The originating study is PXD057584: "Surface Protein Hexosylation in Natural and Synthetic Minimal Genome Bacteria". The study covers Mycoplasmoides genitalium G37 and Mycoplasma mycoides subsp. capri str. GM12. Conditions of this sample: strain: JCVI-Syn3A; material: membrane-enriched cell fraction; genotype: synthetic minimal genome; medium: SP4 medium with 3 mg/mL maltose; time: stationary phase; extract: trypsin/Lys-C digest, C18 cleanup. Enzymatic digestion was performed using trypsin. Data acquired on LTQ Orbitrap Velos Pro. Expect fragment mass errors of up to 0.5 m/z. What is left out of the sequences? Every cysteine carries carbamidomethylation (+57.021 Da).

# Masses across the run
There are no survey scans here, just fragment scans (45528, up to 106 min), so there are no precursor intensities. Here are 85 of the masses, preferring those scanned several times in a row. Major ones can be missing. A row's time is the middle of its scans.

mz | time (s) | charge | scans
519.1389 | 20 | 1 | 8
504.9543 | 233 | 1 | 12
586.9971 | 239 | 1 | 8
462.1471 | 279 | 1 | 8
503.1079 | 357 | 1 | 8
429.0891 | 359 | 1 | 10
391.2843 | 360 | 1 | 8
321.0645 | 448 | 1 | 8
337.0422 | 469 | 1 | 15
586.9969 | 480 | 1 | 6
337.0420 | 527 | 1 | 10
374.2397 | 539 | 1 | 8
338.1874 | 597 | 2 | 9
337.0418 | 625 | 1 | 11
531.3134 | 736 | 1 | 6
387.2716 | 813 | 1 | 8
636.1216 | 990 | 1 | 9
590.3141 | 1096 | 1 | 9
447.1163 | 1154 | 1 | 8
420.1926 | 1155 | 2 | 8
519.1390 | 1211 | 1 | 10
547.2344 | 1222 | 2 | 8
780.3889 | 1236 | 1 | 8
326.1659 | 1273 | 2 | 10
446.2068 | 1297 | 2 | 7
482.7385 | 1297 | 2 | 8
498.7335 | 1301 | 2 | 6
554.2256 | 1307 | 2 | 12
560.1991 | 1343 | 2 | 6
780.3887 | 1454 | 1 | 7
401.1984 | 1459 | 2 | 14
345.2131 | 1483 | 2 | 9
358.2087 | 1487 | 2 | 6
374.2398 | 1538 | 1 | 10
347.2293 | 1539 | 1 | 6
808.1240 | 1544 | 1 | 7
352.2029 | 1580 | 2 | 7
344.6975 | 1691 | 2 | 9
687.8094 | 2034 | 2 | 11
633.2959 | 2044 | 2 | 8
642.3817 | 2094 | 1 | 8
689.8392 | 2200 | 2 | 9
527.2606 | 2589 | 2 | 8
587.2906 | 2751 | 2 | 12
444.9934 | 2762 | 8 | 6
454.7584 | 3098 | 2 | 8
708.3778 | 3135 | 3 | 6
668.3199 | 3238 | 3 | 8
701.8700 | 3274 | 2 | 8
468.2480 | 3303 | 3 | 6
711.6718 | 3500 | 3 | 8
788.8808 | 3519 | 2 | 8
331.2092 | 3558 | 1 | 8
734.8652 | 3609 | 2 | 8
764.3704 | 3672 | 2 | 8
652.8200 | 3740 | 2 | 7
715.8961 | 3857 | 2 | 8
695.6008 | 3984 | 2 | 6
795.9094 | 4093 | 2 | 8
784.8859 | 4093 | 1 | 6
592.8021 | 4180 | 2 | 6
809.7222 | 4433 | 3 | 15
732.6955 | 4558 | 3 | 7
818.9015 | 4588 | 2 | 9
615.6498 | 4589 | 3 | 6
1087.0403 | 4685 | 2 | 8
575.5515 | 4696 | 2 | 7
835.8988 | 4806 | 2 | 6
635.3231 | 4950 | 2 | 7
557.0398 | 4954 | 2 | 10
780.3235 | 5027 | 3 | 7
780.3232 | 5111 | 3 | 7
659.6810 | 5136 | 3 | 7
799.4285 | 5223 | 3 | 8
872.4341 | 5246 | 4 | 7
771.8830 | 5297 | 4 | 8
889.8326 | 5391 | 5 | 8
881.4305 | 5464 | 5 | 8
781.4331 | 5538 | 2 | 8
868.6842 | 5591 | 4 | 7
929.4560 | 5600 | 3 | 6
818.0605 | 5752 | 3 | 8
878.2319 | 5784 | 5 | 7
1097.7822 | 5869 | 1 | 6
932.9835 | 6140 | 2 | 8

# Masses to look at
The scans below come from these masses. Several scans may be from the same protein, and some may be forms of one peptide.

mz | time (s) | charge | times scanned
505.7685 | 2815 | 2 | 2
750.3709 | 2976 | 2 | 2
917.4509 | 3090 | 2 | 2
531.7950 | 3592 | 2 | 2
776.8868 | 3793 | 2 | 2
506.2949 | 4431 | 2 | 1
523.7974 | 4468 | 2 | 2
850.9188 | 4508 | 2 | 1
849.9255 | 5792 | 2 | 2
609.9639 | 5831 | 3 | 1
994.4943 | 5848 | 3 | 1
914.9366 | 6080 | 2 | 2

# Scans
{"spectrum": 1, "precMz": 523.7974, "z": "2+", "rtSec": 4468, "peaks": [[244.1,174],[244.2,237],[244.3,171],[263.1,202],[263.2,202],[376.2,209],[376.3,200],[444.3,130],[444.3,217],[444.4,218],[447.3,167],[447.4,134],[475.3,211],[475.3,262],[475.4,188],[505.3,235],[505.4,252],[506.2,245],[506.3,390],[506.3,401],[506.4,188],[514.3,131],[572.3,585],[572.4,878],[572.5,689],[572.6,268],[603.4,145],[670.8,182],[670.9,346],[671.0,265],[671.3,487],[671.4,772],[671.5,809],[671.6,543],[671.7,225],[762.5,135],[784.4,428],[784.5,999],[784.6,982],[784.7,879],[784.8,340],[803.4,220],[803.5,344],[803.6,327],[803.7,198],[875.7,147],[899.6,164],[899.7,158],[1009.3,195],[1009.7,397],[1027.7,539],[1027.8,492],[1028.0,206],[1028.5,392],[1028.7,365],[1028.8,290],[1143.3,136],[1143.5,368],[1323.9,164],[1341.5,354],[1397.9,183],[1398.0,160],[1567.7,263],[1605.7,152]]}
Best candidate: FDLVQSLPK
Confidence in the match: probable, 90%
Protein: HAD hydrolase, IIB family protein (TS59_0676, A0AAE2JSW3, Mycoplasma mycoides)
Peak assignments: y2 at 244.2; y4 at 444.4; y5 at 572.4; y6 at 671.5; y7 at 784.5; y8 at 899.6; b2 at 263.2; b3 at 376.2; b4 at 475.3; b5 at 603.4; b7 at 803.5; a4 at 447.3

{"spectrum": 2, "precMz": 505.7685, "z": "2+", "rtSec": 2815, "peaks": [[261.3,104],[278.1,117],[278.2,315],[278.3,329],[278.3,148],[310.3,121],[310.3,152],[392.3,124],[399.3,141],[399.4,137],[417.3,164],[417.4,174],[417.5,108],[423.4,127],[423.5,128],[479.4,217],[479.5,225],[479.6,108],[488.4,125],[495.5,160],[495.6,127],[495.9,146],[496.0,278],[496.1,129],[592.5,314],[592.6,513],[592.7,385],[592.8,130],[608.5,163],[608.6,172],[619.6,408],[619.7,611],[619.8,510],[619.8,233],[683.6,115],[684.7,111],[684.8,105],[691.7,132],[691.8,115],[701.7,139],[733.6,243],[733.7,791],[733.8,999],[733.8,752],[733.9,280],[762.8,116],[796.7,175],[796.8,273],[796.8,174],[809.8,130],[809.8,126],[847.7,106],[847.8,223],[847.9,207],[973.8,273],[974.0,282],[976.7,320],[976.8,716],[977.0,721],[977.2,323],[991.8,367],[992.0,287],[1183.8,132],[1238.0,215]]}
Best candidate: YNNPVLYK
Confidence in the match: probable, 90%
Protein: Glycosyl transferase 2 family protein (TS59_0846, A0AAE2JT07, Mycoplasma mycoides)
Peak assignments: y2 at 310.3; y3 at 423.5; y5 at 619.7; y6 at 733.8; y7 at 847.8; b2 at 278.3; b3 at 392.3; b6 at 701.7; b2-NH3 at 261.3; b6-H2O at 683.6

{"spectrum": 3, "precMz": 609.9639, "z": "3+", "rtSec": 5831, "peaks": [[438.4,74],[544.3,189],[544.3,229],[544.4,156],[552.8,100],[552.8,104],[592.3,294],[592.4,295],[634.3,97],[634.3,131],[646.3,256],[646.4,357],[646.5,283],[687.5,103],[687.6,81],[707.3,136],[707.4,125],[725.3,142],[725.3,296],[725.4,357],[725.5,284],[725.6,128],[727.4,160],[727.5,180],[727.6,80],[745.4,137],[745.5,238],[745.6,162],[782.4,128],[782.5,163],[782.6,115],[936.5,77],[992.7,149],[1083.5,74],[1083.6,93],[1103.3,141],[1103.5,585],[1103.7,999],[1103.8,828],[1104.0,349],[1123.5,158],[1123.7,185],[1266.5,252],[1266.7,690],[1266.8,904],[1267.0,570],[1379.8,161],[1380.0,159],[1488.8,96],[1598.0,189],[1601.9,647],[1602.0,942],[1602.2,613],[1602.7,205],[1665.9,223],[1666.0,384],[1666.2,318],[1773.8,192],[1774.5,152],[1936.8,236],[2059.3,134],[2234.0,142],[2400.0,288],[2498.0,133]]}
Best candidate: EGDFLYPNFVEEIQK
Confidence in the match: probable, 90%
Protein: Glycosyl transferase 2 family protein (TS59_0846, A0AAE2JT07, Mycoplasma mycoides)
Peak assignments: y5 at 646.4; y6 at 745.5; y9 at 1103.7; y9++ at 552.8; y10 at 1266.8; y10++ at 634.3; y11 at 1379.8; b6 at 725.4; b8 at 936.5; b9 at 1083.6; y6-H2O at 727.5; b5-H2O at 544.3; b6-H2O at 707.3

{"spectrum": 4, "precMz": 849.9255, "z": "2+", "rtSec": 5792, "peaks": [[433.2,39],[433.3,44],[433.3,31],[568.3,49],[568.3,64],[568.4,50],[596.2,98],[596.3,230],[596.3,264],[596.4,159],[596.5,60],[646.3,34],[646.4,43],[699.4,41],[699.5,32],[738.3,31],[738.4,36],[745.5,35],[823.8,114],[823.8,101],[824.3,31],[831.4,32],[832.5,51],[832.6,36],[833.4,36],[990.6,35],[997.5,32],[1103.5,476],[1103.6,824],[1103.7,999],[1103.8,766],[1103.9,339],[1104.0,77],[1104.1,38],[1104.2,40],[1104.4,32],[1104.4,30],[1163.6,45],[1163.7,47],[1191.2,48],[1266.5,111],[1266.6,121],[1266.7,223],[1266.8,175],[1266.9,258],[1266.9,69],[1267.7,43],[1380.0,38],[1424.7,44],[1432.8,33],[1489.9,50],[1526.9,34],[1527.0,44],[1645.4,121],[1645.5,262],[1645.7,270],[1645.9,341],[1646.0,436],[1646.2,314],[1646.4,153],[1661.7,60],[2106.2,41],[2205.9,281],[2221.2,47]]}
Against scan 3, the neutral mass is about 129.03 Da lighter. Shared peaks include scan 3's y5, y6, y9 and y10. Shifted by that mass: scan 3's b6 to 596.3 (b5 here).
Best candidate: GDFLYPNFVEEIQK
Confidence in the match: possible, 55%
Also possible: another sequence or form (possible, 45%)
Protein: Glycosyl transferase 2 family protein (TS59_0846, A0AAE2JT07, Mycoplasma mycoides), if the peptide is right
Peak assignments: y5 at 646.4; y6 at 745.5; y9 at 1103.7; y10 at 1266.9; y12 at 1527.0; b4 at 433.3; b5 at 596.3; b12 at 1424.7; a5 at 568.3

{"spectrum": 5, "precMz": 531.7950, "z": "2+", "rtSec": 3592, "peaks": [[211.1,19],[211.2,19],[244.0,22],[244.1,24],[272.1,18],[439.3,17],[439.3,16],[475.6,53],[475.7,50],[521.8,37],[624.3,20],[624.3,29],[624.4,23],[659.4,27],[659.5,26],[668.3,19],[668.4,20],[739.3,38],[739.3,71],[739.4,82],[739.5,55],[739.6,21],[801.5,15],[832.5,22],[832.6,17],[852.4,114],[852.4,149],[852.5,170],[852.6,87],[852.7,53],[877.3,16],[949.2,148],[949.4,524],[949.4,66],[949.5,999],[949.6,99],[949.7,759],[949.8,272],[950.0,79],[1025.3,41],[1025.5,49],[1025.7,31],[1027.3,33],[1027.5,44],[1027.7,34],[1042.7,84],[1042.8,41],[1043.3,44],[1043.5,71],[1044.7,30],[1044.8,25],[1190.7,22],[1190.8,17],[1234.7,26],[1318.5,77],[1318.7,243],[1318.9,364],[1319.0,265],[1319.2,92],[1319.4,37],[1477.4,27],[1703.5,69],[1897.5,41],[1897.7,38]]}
Best candidate: IPLDINYSK
Confidence in the match: probable, 90%
Protein: tRNA uridine 5-carboxymethylaminomethyl modification enzyme MnmG (mnmG1, Q6MRU5, Mycoplasma mycoides)
Peak assignments: y5 at 624.3; y6 at 739.4; y7 at 852.5; y8 at 949.5; y8++ at 475.6; b2 at 211.2; b4 at 439.3

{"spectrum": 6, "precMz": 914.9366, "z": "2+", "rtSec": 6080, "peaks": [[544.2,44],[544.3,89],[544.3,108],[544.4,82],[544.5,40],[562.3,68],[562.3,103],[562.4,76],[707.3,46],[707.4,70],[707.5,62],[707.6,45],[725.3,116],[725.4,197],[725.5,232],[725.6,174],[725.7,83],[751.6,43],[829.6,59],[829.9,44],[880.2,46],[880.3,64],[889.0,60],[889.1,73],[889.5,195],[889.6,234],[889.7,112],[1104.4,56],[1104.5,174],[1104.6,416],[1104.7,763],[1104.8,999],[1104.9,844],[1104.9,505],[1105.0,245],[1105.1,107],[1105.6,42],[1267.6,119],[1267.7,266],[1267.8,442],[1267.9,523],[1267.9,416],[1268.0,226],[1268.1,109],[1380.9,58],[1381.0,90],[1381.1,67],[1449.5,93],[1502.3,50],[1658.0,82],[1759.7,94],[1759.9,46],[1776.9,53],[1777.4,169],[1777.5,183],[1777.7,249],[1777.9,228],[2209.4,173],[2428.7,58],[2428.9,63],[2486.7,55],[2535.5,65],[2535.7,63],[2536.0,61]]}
Best candidate: EGDFLYPNFVEEIQ[Deamidated]K
Confidence in the match: unlikely, 15%
Also possible: EGDFLYPN[Deamidated]FVEEIQK (unlikely, 15%); another sequence or form (likely, 70%)
Protein: Glycosyl transferase 2 family protein (TS59_0846, A0AAE2JT07, Mycoplasma mycoides), if the peptide is right
Peak assignments for the first candidate: y9 at 1104.8; y10 at 1267.9; y11 at 1381.0; b5 at 562.3; b6 at 725.5; b5-H2O at 544.3; b6-H2O at 707.4

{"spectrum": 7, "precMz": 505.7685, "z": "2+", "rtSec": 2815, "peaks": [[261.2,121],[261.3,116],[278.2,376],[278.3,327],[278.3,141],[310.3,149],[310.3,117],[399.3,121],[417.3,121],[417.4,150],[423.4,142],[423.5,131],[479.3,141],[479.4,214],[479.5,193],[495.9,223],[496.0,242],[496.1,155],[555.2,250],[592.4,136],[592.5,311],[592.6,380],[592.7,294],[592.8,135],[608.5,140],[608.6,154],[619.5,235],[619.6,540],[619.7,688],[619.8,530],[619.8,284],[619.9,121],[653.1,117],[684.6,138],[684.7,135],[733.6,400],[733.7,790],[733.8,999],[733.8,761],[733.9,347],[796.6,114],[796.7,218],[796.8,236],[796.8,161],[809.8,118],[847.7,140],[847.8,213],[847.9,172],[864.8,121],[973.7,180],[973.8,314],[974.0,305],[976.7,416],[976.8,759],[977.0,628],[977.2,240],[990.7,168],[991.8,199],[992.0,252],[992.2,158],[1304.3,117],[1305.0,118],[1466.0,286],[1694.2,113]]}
Same precursor as scan 2 and at about the same time. Recurring here: that scan's b2, y2, y3, y5, y6 and y7.
Best candidate: YNNPVLYK
Confidence in the match: probable, 90%
Protein: Glycosyl transferase 2 family protein (TS59_0846, A0AAE2JT07, Mycoplasma mycoides)
Peak assignments: y2 at 310.3; y3 at 423.4; y5 at 619.7; y6 at 733.8; y7 at 847.8; b2 at 278.2; b7 at 864.8; b2-NH3 at 261.2; b6-NH3 at 684.6

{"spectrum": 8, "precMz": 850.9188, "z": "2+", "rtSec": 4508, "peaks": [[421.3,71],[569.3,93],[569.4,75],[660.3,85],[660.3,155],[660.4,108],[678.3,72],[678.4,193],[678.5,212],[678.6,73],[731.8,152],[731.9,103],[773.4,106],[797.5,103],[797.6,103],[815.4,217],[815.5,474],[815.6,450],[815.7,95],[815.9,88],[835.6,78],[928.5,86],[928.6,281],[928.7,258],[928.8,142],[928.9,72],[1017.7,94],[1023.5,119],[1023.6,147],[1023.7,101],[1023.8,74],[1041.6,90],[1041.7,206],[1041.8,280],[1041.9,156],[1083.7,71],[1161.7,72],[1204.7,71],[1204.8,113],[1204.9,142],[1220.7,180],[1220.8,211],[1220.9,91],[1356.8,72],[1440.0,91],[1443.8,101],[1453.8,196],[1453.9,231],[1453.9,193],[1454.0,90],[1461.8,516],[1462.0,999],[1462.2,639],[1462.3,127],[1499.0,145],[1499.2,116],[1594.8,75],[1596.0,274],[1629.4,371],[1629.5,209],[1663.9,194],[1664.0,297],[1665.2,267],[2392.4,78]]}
Best candidate: [Gln->pyro-Glu]-QQPCYLIHSTLETK
Confidence in the match: probable, 90%
Protein: tRNA uridine 5-carboxymethylaminomethyl modification enzyme MnmG (mnmG1, Q6MRU5, Mycoplasma mycoides)
Peak assignments: y6 at 678.5; y7 at 815.5; y8 at 928.6; y9 at 1041.8; y10 at 1204.9; y12 at 1462.0; y12++ at 731.8; b5 at 660.3; b6 at 773.4; b8 at 1023.6; b12 at 1453.9; y7-H2O at 797.5; y9-H2O at 1023.8; y12-H2O at 1443.8

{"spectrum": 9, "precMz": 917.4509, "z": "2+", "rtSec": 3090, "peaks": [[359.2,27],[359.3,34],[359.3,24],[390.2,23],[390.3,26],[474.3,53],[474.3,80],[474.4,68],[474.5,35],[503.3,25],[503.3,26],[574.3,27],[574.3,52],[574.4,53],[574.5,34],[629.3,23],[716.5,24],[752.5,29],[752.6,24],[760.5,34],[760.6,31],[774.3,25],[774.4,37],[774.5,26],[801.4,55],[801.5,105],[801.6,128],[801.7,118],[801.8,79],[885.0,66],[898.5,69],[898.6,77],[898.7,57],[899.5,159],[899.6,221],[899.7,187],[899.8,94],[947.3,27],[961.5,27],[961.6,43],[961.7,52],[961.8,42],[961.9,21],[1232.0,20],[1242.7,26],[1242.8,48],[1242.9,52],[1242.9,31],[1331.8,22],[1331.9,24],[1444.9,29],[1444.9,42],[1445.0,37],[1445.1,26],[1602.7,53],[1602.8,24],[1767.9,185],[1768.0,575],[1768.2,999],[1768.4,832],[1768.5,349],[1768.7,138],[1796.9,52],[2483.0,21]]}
Best candidate: unidentified

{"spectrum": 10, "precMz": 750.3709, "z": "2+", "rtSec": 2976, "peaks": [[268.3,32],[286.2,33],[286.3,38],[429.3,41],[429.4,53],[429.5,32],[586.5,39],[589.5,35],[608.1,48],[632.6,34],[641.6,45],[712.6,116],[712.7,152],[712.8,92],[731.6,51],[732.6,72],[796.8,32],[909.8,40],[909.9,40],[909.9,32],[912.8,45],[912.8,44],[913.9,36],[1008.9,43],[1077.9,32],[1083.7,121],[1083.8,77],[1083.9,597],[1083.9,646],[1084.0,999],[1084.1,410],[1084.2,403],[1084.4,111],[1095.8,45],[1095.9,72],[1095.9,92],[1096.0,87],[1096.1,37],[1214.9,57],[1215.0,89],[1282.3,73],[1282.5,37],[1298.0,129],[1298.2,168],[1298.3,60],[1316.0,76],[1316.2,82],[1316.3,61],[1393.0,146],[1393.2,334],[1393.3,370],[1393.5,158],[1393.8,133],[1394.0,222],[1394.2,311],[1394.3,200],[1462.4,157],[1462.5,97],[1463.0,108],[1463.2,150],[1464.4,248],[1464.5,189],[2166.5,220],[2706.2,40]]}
Best candidate: IATMPCNPSVGGPAK
Confidence in the match: probable, 90%
Protein: tRNA uridine 5-carboxymethylaminomethyl modification enzyme MnmG (mnmG1, Q6MRU5, Mycoplasma mycoides)
Peak assignments: y5 at 429.4; y8 at 712.7; y11 at 1084.0; y12 at 1215.0; y12++ at 608.1; y13 at 1316.0; b3 at 286.3; y13-H2O at 1298.0; b3-H2O at 268.3

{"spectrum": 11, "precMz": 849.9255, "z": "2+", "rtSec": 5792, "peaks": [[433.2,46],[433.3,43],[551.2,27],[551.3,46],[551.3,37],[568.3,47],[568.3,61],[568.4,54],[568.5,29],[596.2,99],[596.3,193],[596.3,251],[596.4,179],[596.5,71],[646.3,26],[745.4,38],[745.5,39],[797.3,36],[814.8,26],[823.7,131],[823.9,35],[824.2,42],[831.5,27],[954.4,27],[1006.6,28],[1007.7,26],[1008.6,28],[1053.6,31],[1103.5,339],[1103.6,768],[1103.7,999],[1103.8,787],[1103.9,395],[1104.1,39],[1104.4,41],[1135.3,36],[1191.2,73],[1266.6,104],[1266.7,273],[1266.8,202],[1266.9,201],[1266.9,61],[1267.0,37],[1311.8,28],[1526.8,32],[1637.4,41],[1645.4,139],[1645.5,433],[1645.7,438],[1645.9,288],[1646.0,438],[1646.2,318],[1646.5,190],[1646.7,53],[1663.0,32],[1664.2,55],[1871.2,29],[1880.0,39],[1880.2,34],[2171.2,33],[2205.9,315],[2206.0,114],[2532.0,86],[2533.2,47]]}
Compared with scan 3, this peptide measures about 129.03 Da lighter. Shared peaks include scan 3's y5, y6, y9 and y10. Moved by the same mass: that scan's b6 to 596.3 (b5 here), b9 to 954.4 (b8 here).
Best candidate: GDFLYPNFVEEIQK
Confidence in the match: possible, 60%
Also possible: another sequence or form (possible, 40%)
Protein: Glycosyl transferase 2 family protein (TS59_0846, A0AAE2JT07, Mycoplasma mycoides), if the peptide is right
Peak assignments: y5 at 646.3; y6 at 745.5; y8 at 1006.6; y9 at 1103.7; y10 at 1266.7; y12 at 1526.8; b4 at 433.2; b5 at 596.3; b8 at 954.4; b9 at 1053.6; b11 at 1311.8; a5 at 568.3

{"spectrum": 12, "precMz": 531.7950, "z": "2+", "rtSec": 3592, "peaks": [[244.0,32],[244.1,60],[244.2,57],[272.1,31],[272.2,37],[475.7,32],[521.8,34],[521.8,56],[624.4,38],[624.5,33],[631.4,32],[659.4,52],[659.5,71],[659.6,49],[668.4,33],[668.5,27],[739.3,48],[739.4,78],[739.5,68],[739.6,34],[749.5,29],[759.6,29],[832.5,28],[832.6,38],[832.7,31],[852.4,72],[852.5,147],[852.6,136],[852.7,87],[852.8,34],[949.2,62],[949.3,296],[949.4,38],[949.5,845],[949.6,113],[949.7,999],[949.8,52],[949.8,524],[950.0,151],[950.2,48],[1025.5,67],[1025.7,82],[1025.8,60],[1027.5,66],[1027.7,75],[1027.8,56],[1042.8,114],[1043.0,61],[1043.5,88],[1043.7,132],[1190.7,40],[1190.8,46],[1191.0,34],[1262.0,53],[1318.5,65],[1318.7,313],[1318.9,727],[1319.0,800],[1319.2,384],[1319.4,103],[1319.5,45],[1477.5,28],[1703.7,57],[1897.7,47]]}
Same precursor as scan 5 and at about the same time. Recurring here: that scan's y5, y6, y7 and y8.
Best candidate: IPLDINYSK
Confidence in the match: probable, 90%
Protein: tRNA uridine 5-carboxymethylaminomethyl modification enzyme MnmG (mnmG1, Q6MRU5, Mycoplasma mycoides)
Peak assignments: y5 at 624.4; y6 at 739.4; y7 at 852.5; y8 at 949.7

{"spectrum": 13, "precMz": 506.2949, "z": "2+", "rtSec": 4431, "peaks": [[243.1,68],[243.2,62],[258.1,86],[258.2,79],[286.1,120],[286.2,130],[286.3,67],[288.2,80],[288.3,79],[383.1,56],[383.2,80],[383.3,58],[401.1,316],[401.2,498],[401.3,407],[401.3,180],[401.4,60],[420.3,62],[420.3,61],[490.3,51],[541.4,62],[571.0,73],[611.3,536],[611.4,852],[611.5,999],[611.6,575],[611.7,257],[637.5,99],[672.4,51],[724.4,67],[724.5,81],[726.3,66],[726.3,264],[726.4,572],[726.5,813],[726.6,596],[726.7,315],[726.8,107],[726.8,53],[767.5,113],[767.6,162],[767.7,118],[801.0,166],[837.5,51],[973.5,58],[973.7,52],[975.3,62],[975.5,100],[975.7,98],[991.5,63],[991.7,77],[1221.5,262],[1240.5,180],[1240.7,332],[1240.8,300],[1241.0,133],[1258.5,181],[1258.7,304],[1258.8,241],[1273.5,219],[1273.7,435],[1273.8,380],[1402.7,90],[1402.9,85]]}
Best candidate: DGLDPIILR
Confidence in the match: confident, 99%
Protein: tRNA uridine 5-carboxymethylaminomethyl modification enzyme MnmG (mnmG1, Q6MRU5, Mycoplasma mycoides)
Peak assignments: y2 at 288.2; y3 at 401.3; y5 at 611.5; y6 at 726.5; y7++ at 420.3; b3 at 286.2; b7 at 724.5; b8 at 837.5; b4-H2O at 383.2; a3 at 258.2

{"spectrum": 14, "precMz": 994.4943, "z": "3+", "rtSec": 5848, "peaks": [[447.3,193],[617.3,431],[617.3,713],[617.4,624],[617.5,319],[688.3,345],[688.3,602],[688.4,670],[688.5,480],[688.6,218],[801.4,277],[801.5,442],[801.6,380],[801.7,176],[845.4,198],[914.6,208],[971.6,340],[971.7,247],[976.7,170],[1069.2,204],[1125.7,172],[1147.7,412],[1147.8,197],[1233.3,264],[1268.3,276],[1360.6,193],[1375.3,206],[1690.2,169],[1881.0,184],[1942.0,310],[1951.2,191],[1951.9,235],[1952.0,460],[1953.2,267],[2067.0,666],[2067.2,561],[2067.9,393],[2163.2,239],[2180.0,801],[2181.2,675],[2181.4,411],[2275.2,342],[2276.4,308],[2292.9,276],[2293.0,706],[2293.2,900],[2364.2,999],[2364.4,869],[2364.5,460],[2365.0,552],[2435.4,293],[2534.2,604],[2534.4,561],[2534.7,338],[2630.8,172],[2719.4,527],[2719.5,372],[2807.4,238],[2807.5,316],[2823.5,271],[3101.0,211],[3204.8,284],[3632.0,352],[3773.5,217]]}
Best candidate: NLFTAGQIN[Deamidated]GTSGYEEAAGQGLIAGINASR
Confidence in the match: possible, 55%
Also possible: NLFTAGQINGTSGYEEAAGQ[Deamidated]GLIAGINASR (unlikely, 25%); another sequence or form (unlikely, 20%)
Protein: tRNA uridine 5-carboxymethylaminomethyl modification enzyme MnmG (mnmG1, Q6MRU5, Mycoplasma mycoides), if the peptide is right
Peak assignments for the first candidate: y4 at 447.3; y6 at 617.3; y7 at 688.4; y8 at 801.5; y9 at 914.6; y10 at 971.6; y22++ at 1069.2; y23++ at 1125.7; y25 at 2435.4; b8 at 845.4; b23++ at 1147.7; b26++ at 1268.3; b28++ at 1360.6; b29 at 2807.5; b22-H2O at 2163.2

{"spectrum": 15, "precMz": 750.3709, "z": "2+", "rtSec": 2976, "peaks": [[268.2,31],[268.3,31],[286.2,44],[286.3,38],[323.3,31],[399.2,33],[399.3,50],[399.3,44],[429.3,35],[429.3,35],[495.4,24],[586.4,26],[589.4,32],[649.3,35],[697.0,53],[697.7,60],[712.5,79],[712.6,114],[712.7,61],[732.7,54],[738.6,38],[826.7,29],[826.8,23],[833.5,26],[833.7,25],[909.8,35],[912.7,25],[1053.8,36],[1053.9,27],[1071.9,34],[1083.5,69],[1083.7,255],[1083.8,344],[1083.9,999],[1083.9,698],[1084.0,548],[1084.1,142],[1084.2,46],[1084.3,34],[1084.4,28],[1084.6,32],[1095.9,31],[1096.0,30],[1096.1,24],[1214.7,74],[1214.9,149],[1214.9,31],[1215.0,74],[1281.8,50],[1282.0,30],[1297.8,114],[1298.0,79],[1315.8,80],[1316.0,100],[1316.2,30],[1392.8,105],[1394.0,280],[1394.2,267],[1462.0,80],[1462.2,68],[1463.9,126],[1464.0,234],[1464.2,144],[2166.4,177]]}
The same precursor as scan 10 and at about the same time. Recurring here: scan 10's b3, y5, y8, y11, y12 and y13.
Best candidate: IATMPCNPSVGGPAK
Confidence in the match: probable, 90%
Protein: tRNA uridine 5-carboxymethylaminomethyl modification enzyme MnmG (mnmG1, Q6MRU5, Mycoplasma mycoides)
Peak assignments: y5 at 429.3; y8 at 712.6; y9 at 826.7; y11 at 1083.9; y12 at 1214.9; y13 at 1316.0; b3 at 286.3; b10 at 1071.9; y13-H2O at 1297.8; b3-H2O at 268.3; b4-H2O at 399.3; b10-H2O at 1053.8

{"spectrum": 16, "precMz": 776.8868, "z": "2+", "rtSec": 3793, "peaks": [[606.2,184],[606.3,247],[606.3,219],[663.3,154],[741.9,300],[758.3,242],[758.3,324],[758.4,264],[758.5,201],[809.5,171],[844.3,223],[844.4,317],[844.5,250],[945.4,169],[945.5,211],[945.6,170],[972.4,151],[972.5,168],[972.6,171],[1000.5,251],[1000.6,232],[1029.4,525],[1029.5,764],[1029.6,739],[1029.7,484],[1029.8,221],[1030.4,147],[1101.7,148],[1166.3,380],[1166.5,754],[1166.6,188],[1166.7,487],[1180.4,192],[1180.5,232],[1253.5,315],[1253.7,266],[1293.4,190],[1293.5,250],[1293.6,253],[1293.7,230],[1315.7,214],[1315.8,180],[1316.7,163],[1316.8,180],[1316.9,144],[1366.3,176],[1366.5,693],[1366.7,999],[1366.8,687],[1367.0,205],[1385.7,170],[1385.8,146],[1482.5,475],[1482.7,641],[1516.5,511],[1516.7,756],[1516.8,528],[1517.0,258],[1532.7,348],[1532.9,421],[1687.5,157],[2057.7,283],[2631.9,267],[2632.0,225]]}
Best candidate: ADLSHGYSGYEIIK
Confidence in the match: probable, 90%
Protein: tRNA uridine 5-carboxymethylaminomethyl modification enzyme MnmG (mnmG1, Q6MRU5, Mycoplasma mycoides)
Peak assignments: y7 at 809.5; y8 at 972.6; y9 at 1029.5; y10 at 1166.5; y11 at 1253.5; y12 at 1366.7; b11 at 1180.5; b12 at 1293.6

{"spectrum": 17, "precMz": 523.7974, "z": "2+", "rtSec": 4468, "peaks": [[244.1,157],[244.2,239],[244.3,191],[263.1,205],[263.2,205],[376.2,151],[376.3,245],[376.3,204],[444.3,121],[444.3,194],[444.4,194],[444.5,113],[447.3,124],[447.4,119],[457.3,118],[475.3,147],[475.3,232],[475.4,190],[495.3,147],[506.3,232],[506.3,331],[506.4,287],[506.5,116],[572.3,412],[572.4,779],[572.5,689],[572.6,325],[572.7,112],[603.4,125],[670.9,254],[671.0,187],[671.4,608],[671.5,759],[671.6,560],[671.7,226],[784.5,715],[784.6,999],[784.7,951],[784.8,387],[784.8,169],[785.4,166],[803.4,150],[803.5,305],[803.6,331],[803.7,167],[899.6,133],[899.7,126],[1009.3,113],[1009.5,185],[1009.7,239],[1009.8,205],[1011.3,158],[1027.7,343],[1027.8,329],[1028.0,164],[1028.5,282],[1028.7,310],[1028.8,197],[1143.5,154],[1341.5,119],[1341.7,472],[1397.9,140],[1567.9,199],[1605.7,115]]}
Same precursor as scan 1 and at about the same time. Recurring here: scan 1's b5, b7, y2, y4, y5, y6, y7 and y8.
Best candidate: FDLVQSLPK
Confidence in the match: probable, 90%
Protein: HAD hydrolase, IIB family protein (TS59_0676, A0AAE2JSW3, Mycoplasma mycoides)
Peak assignments: y2 at 244.2; y4 at 444.3; y5 at 572.4; y6 at 671.5; y7 at 784.6; y8 at 899.6; b2 at 263.2; b3 at 376.3; b4 at 475.3; b5 at 603.4; b7 at 803.6; b4-H2O at 457.3; a4 at 447.3

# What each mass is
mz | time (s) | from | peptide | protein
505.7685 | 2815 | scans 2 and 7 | YNNPVLYK | Glycosyl transferase 2 family protein (A0AAE2JT07)
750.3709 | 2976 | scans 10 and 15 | IATMPCNPSVGGPAK | mnmG1
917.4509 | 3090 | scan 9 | unassigned | -
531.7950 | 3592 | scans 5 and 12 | IPLDINYSK | mnmG1
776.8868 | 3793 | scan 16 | ADLSHGYSGYEIIK | mnmG1
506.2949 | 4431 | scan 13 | DGLDPIILR | mnmG1
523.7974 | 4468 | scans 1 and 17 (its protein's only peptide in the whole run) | FDLVQSLPK | HAD hydrolase, IIB family protein (A0AAE2JSW3) (rests on one peptide)
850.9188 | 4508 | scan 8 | [Gln->pyro-Glu]-QQPCYLIHSTLETK | mnmG1
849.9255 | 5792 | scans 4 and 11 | GDFLYPNFVEEIQK (uncertain) | Glycosyl transferase 2 family protein (A0AAE2JT07), if the peptide is right
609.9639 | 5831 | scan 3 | EGDFLYPNFVEEIQK | Glycosyl transferase 2 family protein (A0AAE2JT07)
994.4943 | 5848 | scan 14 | NLFTAGQIN[Deamidated]GTSGYEEAAGQGLIAGINASR (uncertain) | mnmG1, if the peptide is right
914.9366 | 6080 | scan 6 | EGDFLYPNFVEEIQ[Deamidated]K (only a guess) | Glycosyl transferase 2 family protein (A0AAE2JT07), if the peptide is right

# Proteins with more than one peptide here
- Scans 2, 3 and 7: 2 peptides of Glycosyl transferase 2 family protein (TS59_0846, A0AAE2JT07, Mycoplasma mycoides). These scans cover residues 92-106 and 260-267 of its 318 residues. Scans 4, 6 and 11 may belong here too.
- Scans 5, 8, 10, 12, 13, 15 and 16: 5 peptides of tRNA uridine 5-carboxymethylaminomethyl modification enzyme MnmG (mnmG1, Q6MRU5, Mycoplasma mycoides). These scans cover residues 40-54, 239-252, 396-404, 501-514 and 569-577 of its 629 residues. Scan 14 may belong here too.